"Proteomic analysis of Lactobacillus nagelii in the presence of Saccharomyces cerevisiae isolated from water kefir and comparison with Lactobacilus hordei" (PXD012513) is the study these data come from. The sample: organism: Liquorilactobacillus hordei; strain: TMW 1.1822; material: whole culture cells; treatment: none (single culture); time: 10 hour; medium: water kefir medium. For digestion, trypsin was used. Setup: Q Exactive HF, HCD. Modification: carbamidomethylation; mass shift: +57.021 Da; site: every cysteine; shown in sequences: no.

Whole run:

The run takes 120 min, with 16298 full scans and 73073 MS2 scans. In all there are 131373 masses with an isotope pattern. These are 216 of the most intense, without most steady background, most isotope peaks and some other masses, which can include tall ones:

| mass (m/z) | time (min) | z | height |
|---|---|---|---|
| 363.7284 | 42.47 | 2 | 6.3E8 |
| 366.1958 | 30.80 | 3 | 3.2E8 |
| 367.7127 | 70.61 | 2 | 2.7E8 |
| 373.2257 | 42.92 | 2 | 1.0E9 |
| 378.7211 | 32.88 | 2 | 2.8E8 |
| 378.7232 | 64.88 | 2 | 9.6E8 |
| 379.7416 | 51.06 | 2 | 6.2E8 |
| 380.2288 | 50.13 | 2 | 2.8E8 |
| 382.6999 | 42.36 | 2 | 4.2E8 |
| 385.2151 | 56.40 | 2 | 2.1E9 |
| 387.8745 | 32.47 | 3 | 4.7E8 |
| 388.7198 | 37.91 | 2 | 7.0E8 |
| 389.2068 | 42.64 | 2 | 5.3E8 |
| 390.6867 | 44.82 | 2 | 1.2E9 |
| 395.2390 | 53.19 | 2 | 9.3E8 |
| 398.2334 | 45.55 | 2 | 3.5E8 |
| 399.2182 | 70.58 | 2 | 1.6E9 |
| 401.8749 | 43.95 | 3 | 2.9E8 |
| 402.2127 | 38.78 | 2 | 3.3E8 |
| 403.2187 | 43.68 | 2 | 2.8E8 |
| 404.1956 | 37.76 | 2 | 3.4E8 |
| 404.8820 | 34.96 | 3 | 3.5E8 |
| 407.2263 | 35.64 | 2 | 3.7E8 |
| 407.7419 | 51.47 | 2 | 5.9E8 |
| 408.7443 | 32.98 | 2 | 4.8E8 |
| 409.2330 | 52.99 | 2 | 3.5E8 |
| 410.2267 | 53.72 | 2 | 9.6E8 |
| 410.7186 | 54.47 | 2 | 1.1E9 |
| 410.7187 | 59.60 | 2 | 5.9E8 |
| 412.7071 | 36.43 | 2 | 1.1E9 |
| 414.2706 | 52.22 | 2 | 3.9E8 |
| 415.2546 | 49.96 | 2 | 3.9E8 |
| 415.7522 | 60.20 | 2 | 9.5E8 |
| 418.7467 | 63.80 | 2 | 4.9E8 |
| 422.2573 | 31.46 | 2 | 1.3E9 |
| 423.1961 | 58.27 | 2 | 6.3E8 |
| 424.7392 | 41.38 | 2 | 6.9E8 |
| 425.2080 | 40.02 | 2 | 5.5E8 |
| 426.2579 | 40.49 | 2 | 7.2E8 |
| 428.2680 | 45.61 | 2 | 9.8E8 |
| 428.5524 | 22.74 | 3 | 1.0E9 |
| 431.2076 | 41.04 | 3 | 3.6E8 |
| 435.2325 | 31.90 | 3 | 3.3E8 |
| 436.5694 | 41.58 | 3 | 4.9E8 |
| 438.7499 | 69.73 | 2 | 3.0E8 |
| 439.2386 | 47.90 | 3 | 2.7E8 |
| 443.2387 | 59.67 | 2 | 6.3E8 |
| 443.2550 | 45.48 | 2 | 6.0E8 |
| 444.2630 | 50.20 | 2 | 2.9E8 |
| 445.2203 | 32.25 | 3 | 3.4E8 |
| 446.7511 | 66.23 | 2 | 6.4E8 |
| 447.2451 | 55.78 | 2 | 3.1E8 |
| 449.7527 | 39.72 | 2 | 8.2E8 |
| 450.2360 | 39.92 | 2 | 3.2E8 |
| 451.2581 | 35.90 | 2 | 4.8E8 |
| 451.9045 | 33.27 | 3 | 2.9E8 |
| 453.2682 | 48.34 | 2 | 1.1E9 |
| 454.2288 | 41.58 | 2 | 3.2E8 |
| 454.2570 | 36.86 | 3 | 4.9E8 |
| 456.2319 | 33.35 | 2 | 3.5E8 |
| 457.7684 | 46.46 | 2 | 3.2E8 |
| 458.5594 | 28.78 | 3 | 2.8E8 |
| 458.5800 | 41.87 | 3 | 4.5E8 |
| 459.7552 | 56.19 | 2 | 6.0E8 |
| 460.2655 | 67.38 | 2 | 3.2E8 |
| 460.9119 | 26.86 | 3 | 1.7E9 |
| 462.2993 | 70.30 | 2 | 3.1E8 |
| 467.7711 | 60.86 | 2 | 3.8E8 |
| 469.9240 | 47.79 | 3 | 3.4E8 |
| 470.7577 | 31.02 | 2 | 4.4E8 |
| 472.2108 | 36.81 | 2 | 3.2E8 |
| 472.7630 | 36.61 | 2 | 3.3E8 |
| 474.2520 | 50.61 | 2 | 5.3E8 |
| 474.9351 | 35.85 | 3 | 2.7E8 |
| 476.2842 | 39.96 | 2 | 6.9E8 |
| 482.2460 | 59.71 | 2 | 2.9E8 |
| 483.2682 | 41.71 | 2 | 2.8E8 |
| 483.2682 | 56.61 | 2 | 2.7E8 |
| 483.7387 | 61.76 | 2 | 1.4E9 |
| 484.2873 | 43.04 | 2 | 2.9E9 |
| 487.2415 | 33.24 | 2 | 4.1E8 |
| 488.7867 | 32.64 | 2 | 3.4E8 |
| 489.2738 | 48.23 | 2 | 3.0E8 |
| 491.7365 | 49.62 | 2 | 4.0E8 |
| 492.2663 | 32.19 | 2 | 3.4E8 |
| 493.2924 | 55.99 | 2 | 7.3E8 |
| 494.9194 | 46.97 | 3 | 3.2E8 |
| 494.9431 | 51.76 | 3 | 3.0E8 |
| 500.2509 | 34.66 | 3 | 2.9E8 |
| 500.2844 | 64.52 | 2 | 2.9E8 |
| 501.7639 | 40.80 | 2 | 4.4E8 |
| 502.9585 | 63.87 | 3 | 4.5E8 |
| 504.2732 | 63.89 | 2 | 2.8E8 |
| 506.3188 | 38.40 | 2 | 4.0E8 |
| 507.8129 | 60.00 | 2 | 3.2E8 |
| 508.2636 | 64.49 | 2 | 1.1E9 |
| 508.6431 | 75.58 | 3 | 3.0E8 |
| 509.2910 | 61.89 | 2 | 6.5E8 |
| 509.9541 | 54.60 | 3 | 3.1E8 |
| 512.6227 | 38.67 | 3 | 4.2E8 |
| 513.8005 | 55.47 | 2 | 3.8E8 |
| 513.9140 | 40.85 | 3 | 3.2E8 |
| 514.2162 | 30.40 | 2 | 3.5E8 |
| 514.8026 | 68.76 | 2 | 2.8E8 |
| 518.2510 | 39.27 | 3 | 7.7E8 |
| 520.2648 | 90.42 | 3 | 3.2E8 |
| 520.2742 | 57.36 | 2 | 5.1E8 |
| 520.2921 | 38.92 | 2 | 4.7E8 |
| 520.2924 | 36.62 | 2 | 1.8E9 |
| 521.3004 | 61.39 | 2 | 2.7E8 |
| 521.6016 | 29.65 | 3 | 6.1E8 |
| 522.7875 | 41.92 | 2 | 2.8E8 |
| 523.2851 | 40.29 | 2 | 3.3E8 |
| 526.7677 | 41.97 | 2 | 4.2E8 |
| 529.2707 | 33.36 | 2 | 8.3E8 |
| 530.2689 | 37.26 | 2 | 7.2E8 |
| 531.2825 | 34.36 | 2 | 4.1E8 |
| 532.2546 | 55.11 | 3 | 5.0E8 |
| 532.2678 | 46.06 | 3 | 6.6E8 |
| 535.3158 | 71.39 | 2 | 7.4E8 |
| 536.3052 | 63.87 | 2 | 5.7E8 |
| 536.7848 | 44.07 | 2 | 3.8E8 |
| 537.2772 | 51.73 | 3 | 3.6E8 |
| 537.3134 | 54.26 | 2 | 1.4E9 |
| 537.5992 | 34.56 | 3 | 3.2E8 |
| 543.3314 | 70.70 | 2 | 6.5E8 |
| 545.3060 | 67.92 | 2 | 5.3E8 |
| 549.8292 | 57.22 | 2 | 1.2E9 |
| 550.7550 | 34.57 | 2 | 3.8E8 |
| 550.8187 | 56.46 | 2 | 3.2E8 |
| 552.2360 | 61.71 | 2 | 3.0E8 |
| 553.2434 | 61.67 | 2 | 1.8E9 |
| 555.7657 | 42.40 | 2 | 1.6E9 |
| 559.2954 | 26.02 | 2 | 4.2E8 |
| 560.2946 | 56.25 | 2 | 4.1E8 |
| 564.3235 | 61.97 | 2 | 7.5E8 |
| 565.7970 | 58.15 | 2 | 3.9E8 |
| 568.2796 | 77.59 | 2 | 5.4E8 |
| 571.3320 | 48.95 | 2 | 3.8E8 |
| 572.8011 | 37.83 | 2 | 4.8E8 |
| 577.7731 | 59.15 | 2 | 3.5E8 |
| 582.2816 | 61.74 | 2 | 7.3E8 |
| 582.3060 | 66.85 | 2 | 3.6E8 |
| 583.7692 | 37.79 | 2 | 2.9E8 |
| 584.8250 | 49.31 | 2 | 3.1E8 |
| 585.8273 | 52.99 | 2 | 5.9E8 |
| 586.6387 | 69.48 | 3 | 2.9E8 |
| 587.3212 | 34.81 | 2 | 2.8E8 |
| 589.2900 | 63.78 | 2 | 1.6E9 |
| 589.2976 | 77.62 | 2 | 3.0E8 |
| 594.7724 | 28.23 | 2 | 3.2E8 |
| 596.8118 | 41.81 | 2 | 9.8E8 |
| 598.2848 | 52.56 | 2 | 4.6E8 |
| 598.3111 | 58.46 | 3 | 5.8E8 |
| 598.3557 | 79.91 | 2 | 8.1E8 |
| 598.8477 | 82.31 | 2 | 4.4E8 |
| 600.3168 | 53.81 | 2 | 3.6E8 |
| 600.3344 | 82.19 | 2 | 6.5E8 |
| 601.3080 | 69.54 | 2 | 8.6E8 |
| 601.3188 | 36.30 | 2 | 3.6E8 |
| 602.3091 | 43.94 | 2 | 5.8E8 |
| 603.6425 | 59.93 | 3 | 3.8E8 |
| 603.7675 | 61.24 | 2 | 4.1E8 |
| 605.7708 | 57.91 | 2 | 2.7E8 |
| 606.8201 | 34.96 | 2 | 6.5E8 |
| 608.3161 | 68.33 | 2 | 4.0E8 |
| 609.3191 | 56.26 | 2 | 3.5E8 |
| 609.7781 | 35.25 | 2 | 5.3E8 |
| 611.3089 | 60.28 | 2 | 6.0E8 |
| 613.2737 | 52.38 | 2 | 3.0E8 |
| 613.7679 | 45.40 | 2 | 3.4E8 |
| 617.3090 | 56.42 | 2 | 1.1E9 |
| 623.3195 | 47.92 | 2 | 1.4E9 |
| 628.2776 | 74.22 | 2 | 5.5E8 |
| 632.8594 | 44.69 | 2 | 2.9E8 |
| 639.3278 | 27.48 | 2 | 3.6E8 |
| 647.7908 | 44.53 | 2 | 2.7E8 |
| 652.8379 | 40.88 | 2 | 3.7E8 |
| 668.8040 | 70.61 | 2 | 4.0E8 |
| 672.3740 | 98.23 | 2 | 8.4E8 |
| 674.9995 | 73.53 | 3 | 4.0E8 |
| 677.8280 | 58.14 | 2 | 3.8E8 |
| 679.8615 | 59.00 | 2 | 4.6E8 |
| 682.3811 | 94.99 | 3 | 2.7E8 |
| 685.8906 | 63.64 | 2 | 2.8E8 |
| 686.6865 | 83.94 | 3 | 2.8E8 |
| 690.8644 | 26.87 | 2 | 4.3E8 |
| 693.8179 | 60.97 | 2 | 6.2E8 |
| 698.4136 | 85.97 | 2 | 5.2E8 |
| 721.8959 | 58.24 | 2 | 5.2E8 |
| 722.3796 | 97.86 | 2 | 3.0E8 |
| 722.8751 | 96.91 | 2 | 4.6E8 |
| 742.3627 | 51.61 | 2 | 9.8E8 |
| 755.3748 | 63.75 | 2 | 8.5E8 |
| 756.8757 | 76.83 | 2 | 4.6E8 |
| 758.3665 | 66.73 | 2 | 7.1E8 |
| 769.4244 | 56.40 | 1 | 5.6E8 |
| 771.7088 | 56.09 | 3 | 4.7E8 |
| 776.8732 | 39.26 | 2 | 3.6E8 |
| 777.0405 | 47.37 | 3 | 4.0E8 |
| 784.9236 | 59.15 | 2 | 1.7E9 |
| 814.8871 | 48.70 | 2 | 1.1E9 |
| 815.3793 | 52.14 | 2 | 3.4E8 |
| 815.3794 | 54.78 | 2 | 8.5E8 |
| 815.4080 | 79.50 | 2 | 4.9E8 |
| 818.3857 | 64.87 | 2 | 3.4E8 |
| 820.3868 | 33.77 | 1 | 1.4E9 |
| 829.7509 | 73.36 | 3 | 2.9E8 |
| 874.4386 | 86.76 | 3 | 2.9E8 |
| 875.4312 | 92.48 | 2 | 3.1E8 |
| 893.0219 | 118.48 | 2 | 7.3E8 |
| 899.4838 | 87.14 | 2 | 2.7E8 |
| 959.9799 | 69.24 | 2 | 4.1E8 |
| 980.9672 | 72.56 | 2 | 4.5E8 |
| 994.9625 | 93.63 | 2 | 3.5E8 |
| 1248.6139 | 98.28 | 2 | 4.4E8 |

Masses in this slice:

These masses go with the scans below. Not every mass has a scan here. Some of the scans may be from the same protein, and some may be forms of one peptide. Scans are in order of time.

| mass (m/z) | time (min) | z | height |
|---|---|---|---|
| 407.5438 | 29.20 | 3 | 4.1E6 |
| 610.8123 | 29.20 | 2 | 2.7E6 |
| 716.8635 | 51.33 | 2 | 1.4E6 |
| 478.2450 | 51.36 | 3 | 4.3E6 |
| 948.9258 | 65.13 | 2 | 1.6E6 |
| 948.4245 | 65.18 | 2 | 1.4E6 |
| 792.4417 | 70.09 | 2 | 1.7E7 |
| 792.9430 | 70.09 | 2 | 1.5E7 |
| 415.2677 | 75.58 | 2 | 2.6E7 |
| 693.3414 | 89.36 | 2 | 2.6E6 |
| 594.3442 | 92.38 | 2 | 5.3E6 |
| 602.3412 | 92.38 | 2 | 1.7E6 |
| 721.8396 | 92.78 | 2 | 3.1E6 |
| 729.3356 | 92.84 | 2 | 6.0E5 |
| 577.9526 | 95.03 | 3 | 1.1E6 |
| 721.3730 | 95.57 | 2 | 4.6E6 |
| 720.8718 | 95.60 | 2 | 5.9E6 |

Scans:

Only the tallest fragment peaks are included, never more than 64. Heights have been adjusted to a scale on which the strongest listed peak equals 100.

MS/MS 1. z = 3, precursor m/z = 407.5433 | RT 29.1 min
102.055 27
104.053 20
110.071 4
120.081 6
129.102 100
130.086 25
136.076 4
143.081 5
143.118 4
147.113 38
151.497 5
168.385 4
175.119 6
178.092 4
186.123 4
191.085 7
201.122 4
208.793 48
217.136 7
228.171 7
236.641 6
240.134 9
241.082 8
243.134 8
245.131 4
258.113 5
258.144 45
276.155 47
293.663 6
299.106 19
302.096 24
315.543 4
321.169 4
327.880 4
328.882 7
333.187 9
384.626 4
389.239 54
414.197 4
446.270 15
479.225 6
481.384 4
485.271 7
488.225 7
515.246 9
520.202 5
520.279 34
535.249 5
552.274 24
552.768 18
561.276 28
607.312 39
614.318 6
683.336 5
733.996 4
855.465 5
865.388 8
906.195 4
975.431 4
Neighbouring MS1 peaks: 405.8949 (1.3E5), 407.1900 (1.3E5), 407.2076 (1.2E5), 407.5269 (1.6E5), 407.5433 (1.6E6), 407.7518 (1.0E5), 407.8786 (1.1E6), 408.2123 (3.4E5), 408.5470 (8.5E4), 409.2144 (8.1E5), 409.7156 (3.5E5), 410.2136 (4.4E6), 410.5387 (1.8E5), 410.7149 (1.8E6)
Identified fragments: y_1 +K (147.113); y_2 +E (276.155); y_3 +I (389.239); y_4 +M (520.279); y_5 +S (607.312); y_7 +EE (865.388); y_9^2 +KQ (561.276); b_2 +VK (228.171); b_4 +QE (485.271); b_5 +E (614.318); y_1-H2O (129.102); y_1-NH3 (130.086); y_2-H2O (258.144); y_8-H2O^2 (488.225); y_9-H2O^2 (552.274); y_9-NH3^2 (552.768); b_6-H2O (683.336); int(MI-CO) (217.136); int(IE) (243.134); int(MI) (245.131); int(KQEE) (515.246); imm(E) (102.055); imm(M) (104.053)
Best match: VKQEESMIEK
Conf.: 99%

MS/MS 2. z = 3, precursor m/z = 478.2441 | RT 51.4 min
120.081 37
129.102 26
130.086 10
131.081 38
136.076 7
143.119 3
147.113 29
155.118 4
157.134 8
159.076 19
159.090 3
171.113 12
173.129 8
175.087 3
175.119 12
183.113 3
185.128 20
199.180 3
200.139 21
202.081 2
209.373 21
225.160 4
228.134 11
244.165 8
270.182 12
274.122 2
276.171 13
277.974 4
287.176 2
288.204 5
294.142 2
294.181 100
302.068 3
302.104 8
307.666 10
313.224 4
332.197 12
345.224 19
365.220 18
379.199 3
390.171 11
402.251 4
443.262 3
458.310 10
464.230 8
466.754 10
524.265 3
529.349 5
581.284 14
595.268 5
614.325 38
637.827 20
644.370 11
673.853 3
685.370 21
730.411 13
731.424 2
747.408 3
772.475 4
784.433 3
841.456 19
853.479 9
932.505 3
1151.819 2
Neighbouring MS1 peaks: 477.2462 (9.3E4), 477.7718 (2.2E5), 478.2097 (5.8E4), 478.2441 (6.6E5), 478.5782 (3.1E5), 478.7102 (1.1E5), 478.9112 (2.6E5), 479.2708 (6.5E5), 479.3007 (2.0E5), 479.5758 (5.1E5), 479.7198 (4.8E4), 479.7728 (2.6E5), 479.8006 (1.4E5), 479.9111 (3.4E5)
Identified fragments: y_1 +R (175.119); y_2 +I (288.204); y_3 +G (345.224); y_4 +I (458.310); y_5 +A (529.349); y_6 +D (644.370); y_7 +K (772.475); y_8 +C (932.505); y_8^2 (466.754); y_9^2 +D (524.265); y_10^2 +N (581.284); y_11^2 +L (637.827); b_2 +SA (159.076); a_2 (131.081); a_3 (244.165)
Best match: SALNDCKDAIGIR
Conf.: 99%

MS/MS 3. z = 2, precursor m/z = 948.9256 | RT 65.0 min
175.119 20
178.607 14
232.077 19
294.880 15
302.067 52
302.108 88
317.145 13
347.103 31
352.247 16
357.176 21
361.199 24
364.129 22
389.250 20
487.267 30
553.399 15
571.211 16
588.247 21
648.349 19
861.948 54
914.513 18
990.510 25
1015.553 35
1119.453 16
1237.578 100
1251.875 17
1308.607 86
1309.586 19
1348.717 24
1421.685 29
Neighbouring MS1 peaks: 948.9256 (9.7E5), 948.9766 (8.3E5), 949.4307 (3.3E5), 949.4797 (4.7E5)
Identified fragments: y_1 +R (175.119); y_3 +TI (389.250); y_5 +MQ (648.349); y_8 +DVQ (990.510); y_10 +SC (1237.578); y_11 +A (1308.607); y_12 +L (1421.685); b_2 +CA (232.077); b_3 +D (347.103); b_5 +QL (588.247); b_5-NH3 (571.211); int(DQL) (357.176)
Best match: CADQLASCDVQMQTIR at M+1
Conf.: 99%

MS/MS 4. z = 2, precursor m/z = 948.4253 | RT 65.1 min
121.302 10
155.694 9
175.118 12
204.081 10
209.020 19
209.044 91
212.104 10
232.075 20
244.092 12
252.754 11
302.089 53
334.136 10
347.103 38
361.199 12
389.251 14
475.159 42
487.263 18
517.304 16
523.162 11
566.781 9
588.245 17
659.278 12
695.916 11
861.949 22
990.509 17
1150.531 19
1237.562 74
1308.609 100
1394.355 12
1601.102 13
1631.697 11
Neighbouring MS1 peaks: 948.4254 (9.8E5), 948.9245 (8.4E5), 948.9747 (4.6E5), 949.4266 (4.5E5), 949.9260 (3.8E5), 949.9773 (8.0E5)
Identified fragments: y_1 +R (175.118); y_3 +TI (389.251); y_4 +Q (517.304); y_8 (990.509); y_9 +C (1150.531); y_10 +S (1237.562); y_11 +A (1308.609); b_2 +CA (232.075); b_3 +D (347.103); b_4 +Q (475.159); b_5 +L (588.245); b_6 +A (659.278); a_2 (204.081); int(DQ) (244.092)
Best match: CADQLASCDVQMQTIR
Conf.: 99%

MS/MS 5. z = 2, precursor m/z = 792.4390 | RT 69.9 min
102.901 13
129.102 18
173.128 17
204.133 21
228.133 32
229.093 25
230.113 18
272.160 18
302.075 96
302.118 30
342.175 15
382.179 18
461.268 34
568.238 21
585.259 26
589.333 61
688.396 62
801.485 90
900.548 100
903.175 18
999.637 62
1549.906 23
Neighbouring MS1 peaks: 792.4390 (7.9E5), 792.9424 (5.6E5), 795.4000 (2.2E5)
Identified fragments: y_2 +GK (204.133); y_5 +SGI (461.268); y_6 +Q (589.333); y_7 +V (688.396); y_8 +L (801.485); y_9 +V (900.548); b_2 +IN (228.133); b_3 +N (342.175); b_5 +NE (585.259); y_1-H2O (129.102); b_5-NH3 (568.238); int(NN) (229.093)
Best match: INNNEVVLVQSGIGK
Conf.: 99%

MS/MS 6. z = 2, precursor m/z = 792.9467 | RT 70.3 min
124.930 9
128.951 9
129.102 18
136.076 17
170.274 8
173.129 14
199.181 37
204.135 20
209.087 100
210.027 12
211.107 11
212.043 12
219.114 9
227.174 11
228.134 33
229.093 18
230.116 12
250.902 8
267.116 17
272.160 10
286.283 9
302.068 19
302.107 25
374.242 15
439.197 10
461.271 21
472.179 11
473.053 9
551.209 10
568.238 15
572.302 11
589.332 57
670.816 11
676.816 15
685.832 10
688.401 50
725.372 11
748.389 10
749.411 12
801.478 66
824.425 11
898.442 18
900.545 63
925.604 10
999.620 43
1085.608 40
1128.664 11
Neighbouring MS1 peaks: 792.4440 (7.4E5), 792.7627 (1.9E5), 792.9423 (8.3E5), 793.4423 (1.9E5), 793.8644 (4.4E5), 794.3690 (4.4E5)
Identified fragments: y_2 +GK (204.135); y_4 +GI (374.242); y_5 +S (461.271); y_6 +Q (589.332); y_7 +V (688.401); y_8 +L (801.478); y_9 +V (900.545); y_10 +V (999.620); y_11 +E (1128.664); b_2 +IN (228.134); y_1-H2O (129.102); y_6-NH3 (572.302); b_2-NH3 (211.107); b_4-NH3 (439.197); b_5-NH3 (568.238); int(NN) (229.093); int(NNNE) (472.179)
Best match: INNNEVVLVQSGIGK at M+1
Conf.: 98%

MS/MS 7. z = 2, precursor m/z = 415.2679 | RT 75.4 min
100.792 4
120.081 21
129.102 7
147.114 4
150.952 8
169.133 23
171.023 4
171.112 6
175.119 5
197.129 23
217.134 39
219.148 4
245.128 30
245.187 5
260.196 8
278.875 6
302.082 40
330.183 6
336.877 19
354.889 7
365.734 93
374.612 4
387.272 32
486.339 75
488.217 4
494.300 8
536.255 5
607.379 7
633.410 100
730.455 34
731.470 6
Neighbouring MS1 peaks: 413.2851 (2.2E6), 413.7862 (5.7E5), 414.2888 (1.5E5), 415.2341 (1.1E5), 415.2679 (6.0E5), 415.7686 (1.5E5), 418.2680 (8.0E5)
Identified fragments: y_1 +R (175.119); y_3 +IV (387.272); y_4 +V (486.339); y_5 +F (633.410); y_6 +P (730.455); y_6^2 (365.734); b_2 +VP (197.129); a_2 (169.133); int(PF-CO) (217.134); int(PF) (245.128); imm(F) (120.081)
Best match: VPFVIVR
Conf.: 99%

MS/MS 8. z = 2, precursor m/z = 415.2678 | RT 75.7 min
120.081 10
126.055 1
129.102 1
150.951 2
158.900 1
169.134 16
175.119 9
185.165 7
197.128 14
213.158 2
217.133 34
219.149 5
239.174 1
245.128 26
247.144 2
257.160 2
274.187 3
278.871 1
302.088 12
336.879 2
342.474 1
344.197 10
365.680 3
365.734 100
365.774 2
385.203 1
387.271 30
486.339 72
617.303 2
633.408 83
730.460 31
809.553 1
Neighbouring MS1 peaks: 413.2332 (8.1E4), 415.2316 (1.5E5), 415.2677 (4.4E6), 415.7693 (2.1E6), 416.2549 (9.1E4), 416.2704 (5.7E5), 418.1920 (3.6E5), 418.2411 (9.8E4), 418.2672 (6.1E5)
Same precursor as scan 7 and at about the same time. Recurring here: scan 7's b_2, y_1, y_3, y_4, y_5, y_6 and y_6^2.
Identified fragments: y_1 +R (175.119); y_2 +V (274.187); y_3 +I (387.271); y_4 +V (486.339); y_5 +F (633.408); y_6 +P (730.460); y_6^2 (365.734); b_2 +VP (197.128); b_3 +F (344.197); y_2-NH3 (257.160); a_2 (169.134); int(VI-CO) (185.165); int(VI) (213.158); int(PF-CO) (217.133); int(FV-CO) (219.149); int(PF) (245.128); int(FV) (247.144); imm(F) (120.081)
Best match: VPFVIVR
Conf.: 99%

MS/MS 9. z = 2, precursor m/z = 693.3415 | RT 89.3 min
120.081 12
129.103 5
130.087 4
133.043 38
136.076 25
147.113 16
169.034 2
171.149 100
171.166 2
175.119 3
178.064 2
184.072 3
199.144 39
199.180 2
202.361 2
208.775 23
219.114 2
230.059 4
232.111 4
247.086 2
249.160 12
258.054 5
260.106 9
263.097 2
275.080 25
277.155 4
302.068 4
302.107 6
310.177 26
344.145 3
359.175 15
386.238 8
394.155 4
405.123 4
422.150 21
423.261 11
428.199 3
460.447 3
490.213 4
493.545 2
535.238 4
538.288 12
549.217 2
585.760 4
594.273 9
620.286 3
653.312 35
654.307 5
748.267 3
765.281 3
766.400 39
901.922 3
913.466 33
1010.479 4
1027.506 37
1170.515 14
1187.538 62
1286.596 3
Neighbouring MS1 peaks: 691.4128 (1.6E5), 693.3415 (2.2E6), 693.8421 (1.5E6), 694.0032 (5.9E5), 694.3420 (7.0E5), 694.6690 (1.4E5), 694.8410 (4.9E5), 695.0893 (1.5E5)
Identified fragments: y_1 +K (147.113); y_2 +Y (310.177); y_3 +I (423.261); y_4 +D (538.288); y_5 +D (653.312); y_6 +I (766.400); y_7 +F (913.466); y_8 +N (1027.506); y_9 +C (1187.538); y_9^2 (594.273); y_10 +V (1286.596); b_2 +VV (199.144); b_3 +C (359.175); b_5 +NF (620.286); y_1-H2O (129.103); y_1-NH3 (130.087); y_8-NH3 (1010.479); y_9-NH3 (1170.515); y_9-NH3^2 (585.760); a_2 (171.149); int(VC-CO) (232.111); int(CN-CO) (247.086); int(IY-CO) (249.160); int(VC) (260.106); int(CN) (275.080); int(IY) (277.155); int(IDD) (344.145); int(CNF) (422.150); imm(F) (120.081); imm(C(cam)) (133.043); imm(Y) (136.076)
Best match: VVCNFIDDIYK
Conf.: 99%

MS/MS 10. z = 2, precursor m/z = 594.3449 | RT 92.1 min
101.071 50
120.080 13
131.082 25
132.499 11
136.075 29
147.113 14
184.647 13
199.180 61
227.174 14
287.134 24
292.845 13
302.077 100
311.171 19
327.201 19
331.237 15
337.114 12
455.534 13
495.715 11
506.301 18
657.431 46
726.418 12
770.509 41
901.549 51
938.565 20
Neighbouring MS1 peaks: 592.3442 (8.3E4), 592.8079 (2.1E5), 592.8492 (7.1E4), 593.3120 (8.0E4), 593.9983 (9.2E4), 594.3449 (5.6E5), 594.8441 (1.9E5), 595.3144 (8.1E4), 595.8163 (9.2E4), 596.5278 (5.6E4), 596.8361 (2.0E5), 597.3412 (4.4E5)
Identified fragments: y_1 +K (147.113); y_3 +LA (331.237); y_6 +LNV (657.431); y_7 +I (770.509); y_8 +M (901.549); b_3 +SAQ (287.134); a_2 (131.082); int(LNV) (327.201); imm(Q) (101.071)
Best match: SAQMILNVLAK
Conf.: 99%

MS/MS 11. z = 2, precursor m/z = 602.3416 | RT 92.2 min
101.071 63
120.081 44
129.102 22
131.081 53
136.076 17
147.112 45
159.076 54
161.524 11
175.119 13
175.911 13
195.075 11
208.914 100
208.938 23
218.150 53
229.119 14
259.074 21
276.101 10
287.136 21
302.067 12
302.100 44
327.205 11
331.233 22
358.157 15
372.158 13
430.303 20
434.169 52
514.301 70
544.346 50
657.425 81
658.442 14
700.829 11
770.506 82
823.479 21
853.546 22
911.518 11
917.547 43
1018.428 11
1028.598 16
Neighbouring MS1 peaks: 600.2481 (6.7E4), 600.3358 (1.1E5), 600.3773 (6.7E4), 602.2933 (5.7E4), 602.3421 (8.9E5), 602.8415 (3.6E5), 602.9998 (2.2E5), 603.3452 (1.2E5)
Compared with scan 10, the neutral mass is about 15.99 Da heavier. The peaks in common include that scan's b_3, y_1, y_3, y_6 and y_7. Shifted by that mass: scan 10's y_8 to 917.547.
Identified fragments: y_1 +K (147.112); y_2 +A (218.150); y_3 +L (331.233); y_4 +V (430.303); y_5 +N (544.346); y_6 +L (657.425); y_7 +I (770.506); y_8 +M[Oxidation] (917.547); b_2 +SA (159.076); b_3 +Q (287.136); b_4 +M[Oxidation] (434.169); y_1-H2O (129.102); y_8-CH4SO (853.546); a_2 (131.081); int(QM[Oxidation]) (276.101); int(LNV) (327.205); imm(Q) (101.071)
Best match: SAQM[Oxidation]ILNVLAK
Conf.: 99%

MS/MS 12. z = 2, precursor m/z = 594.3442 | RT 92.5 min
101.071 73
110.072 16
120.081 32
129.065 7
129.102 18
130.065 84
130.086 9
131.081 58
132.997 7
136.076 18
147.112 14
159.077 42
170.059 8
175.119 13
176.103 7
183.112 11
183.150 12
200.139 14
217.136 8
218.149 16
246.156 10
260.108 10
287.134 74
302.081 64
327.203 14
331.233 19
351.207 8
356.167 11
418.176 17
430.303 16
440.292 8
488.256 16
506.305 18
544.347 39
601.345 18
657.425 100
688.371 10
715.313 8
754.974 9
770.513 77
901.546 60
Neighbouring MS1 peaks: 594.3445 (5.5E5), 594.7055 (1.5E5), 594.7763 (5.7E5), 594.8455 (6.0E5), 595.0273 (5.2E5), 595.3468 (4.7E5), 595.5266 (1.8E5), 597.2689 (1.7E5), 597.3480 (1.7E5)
Same precursor as scan 10 and at about the same time. Shared peaks include that scan's b_3, y_1, y_3, y_6, y_7 and y_8.
Identified fragments: y_1 +K (147.112); y_2 +A (218.149); y_3 +L (331.233); y_4 +V (430.303); y_5 +N (544.347); y_6 +L (657.425); y_7 +I (770.513); y_8 +M (901.546); b_2 +SA (159.077); b_3 +Q (287.134); b_4 +M (418.176); y_1-H2O (129.102); y_1-NH3 (130.086); y_2-H2O (200.139); a_2 (131.081); int(LNV) (327.203); imm(Q) (101.071)
Best match: SAQMILNVLAK
Conf.: 99%

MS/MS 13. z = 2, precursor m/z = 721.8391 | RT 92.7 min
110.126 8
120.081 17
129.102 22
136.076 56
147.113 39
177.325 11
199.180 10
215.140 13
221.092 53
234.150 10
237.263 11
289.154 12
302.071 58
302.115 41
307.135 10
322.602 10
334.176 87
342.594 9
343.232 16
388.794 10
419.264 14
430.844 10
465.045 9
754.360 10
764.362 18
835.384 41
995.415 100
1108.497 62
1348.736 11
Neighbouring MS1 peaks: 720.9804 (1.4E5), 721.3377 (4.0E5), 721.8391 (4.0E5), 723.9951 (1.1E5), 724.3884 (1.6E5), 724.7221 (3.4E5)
Identified fragments: y_1 +K (147.113); y_6 (764.362); y_7 +A (835.384); y_8 +C (995.415); y_9 +L (1108.497); b_2 +YG (221.092); b_3 +I (334.176); y_1-H2O (129.102); imm(Y) (136.076)
Best match: YGILCAMDEEIK at M+1
Conf.: 99%

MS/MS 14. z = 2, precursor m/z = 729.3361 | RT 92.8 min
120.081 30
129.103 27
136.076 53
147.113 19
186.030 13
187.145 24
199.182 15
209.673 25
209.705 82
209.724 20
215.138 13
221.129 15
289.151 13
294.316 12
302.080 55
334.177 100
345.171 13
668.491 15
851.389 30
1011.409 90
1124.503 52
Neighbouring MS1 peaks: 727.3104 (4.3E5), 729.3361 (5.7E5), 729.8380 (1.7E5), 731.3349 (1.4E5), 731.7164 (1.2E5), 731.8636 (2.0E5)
Identified fragments: y_1 +K (147.113); y_7 (851.389); y_8 +C (1011.409); y_9 +L (1124.503); b_3 +YGI (334.177); y_1-H2O (129.103); imm(Y) (136.076)
Best match: YGILCAM[Oxidation]DEEIK
Conf.: 90%

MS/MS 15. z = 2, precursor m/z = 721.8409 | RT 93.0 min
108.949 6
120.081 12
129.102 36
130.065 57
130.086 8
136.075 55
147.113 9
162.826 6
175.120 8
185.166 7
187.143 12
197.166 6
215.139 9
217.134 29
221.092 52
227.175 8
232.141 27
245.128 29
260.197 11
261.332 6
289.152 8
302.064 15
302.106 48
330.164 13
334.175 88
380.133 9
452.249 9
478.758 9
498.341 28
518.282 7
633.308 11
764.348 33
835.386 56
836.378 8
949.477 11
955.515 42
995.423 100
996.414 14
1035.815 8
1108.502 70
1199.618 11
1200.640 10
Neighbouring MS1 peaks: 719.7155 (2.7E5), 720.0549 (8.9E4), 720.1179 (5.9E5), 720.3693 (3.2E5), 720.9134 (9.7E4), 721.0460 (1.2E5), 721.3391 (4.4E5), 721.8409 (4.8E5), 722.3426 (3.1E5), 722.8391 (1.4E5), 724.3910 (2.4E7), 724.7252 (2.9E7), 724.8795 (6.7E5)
Identified fragments: y_1 +K (147.113); y_2 +I (260.197); y_4 +EE (518.282); y_5 +D (633.308); y_6 +M (764.348); y_7 +A (835.386); y_8 +C (995.423); y_9 +L (1108.502); b_2 +YG (221.092); b_3 +I (334.175); y_1-H2O (129.102); y_1-NH3 (130.086); int(IL) (227.175); imm(Y) (136.075)
Best match: YGILCAMDEEIK at M+1
Conf.: 99%

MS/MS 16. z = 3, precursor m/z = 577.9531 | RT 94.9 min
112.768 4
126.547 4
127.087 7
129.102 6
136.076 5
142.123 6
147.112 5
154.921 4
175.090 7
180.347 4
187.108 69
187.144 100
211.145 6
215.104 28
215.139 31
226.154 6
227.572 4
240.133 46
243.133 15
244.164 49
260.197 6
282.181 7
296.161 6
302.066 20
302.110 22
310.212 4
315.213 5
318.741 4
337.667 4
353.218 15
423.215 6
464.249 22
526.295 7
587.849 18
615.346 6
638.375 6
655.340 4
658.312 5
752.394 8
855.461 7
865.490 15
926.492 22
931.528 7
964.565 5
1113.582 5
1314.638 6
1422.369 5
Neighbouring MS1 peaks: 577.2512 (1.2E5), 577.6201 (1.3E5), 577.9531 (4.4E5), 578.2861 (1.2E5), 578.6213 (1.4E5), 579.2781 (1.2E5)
Identified fragments: y_1 +K (147.112); y_2 +L (260.197); y_4 +HE (526.295); y_5 +E (655.340); y_7 +SL (855.461); y_8 +A (926.492); y_11 +DSW (1314.638); b_2 +TI (215.139); y_1-H2O (129.102); a_2 (187.144)
Best match: TIAMDSWASLEHELK at M+1
Conf.: 99%

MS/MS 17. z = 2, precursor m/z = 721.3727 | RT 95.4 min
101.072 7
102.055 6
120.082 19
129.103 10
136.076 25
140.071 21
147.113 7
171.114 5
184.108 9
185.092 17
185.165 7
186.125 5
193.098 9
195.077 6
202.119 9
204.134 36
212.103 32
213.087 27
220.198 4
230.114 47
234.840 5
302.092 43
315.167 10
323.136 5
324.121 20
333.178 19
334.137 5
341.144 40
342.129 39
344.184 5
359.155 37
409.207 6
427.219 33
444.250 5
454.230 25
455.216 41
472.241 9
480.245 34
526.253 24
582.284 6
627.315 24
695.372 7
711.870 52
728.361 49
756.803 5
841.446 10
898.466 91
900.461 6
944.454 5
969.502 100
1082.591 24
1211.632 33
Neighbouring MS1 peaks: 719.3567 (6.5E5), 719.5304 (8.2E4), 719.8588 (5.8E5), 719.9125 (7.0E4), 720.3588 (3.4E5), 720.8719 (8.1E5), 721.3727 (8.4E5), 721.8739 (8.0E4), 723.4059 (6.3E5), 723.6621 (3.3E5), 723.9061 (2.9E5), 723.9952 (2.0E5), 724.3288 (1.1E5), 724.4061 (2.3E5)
Identified fragments: y_1 +K (147.113); y_2 +G (204.134); y_3 +E (333.178); y_4 +F (480.245); y_5 +F (627.315); y_6 +T (728.361); y_7 +I (841.446); y_8 +G (898.466); y_9 +A (969.502); y_10 +I (1082.591); y_11 +E (1211.632); b_2 +QT (230.114); b_3 +E (359.155); b_4 +I (472.241); y_1-H2O (129.103); y_2-H2O (186.125); y_3-H2O (315.167); b_2-H2O (212.103); b_2-NH3 (213.087); b_3-H2O (341.144); b_3-NH3 (342.129); b_4-H2O (454.230); b_4-NH3 (455.216); b_5-NH3 (526.253); b_6-H2O (582.284); b_7-H2O (695.372); a_1 (101.072); a_2 (202.119); precursor-H2O^2 (711.870); int(GI) (171.114); int(TEI) (344.184); imm(E) (102.055); imm(F) (120.082)
Best match: QTEIAGITFFEGK at M+1
Conf.: 99%

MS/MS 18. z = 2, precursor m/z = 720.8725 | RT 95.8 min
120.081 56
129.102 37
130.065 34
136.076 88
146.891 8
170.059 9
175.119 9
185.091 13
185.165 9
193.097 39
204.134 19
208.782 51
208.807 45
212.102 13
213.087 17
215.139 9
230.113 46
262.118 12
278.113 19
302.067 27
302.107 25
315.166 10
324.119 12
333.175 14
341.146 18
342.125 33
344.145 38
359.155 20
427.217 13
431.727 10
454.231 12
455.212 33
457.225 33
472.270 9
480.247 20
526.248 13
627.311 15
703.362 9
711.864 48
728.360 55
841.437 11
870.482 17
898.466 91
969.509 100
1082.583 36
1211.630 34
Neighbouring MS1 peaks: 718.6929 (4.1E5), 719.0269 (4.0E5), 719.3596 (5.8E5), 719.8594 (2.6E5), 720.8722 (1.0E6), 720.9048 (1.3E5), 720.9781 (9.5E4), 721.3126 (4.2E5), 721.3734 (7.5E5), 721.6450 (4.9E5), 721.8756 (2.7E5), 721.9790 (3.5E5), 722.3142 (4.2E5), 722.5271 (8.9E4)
Identified fragments: y_2 +GK (204.134); y_3 +E (333.175); y_4 +F (480.247); y_5 +F (627.311); y_6 +T (728.360); y_7 +I (841.437); y_8 +G (898.466); y_9 +A (969.509); y_10 +I (1082.583); y_11 +E (1211.630); b_2 +QT (230.113); b_3 +E (359.155); y_1-H2O (129.102); y_3-H2O (315.166); b_2-H2O (212.102); b_2-NH3 (213.087); b_3-H2O (341.146); b_3-NH3 (342.125); b_4-H2O (454.231); b_4-NH3 (455.212); b_5-NH3 (526.248); precursor-H2O^2 (711.864); int(IT) (215.139); imm(F) (120.081)
Best match: QTEIAGITFFEGK
Conf.: 99%

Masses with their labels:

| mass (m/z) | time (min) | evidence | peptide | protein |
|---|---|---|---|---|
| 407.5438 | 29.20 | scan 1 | VKQEESMIEK | GTP pyrophosphokinase (A0A3S6QQS8) |
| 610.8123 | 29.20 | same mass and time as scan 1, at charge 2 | VKQEESMIEK | GTP pyrophosphokinase (A0A3S6QQS8) |
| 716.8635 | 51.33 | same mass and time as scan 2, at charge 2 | SALNDCKDAIGIR | GTP pyrophosphokinase (A0A3S6QQS8) |
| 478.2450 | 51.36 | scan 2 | SALNDCKDAIGIR | GTP pyrophosphokinase (A0A3S6QQS8) |
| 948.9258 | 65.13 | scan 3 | CADQLASCDVQMQTIR at M+1 | GTP pyrophosphokinase (A0A3S6QQS8) |
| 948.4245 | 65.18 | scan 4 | CADQLASCDVQMQTIR | GTP pyrophosphokinase (A0A3S6QQS8) |
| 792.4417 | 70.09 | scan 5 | INNNEVVLVQSGIGK | adenosylhomocysteine nucleosidase (A0A3Q8CDL0) |
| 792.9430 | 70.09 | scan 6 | INNNEVVLVQSGIGK at M+1 | adenosylhomocysteine nucleosidase (A0A3Q8CDL0) |
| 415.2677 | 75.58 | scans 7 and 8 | VPFVIVR | adenosylhomocysteine nucleosidase (A0A3Q8CDL0) |
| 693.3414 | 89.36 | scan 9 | VVCNFIDDIYK | GTP pyrophosphokinase (A0A3S6QQS8) |
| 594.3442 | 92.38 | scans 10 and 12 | SAQMILNVLAK | adenosylhomocysteine nucleosidase (A0A3Q8CDL0) |
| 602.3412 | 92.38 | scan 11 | SAQM[Oxidation]ILNVLAK | adenosylhomocysteine nucleosidase (A0A3Q8CDL0) |
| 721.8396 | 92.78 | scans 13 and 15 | YGILCAMDEEIK at M+1 | adenosylhomocysteine nucleosidase (A0A3Q8CDL0) |
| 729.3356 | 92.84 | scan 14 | YGILCAM[Oxidation]DEEIK | adenosylhomocysteine nucleosidase (A0A3Q8CDL0) |
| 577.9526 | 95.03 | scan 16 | TIAMDSWASLEHELK at M+1 | GTP pyrophosphokinase (A0A3S6QQS8) |
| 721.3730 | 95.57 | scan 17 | QTEIAGITFFEGK at M+1 | adenosylhomocysteine nucleosidase (A0A3Q8CDL0) |
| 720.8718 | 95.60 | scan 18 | QTEIAGITFFEGK | adenosylhomocysteine nucleosidase (A0A3Q8CDL0) |

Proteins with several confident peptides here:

- Scans 1, 2, 3, 4, 9 and 16: 5 peptides of GTP pyrophosphokinase (BSQ49_09410, A0A3S6QQS8, Liquorilactobacillus hordei). These scans cover residues 45-54, 66-89, 149-163 and 181-196 of its 203 residues.
- Scans 5, 6, 7, 8, 10, 11, 12, 13, 14, 15, 17 and 18: 5 peptides of adenosylhomocysteine nucleosidase (BSQ49_07420, A0A3Q8CDL0, Liquorilactobacillus hordei). These scans cover residues 3-14, 25-52, 187-193 and 218-228 of its 228 residues.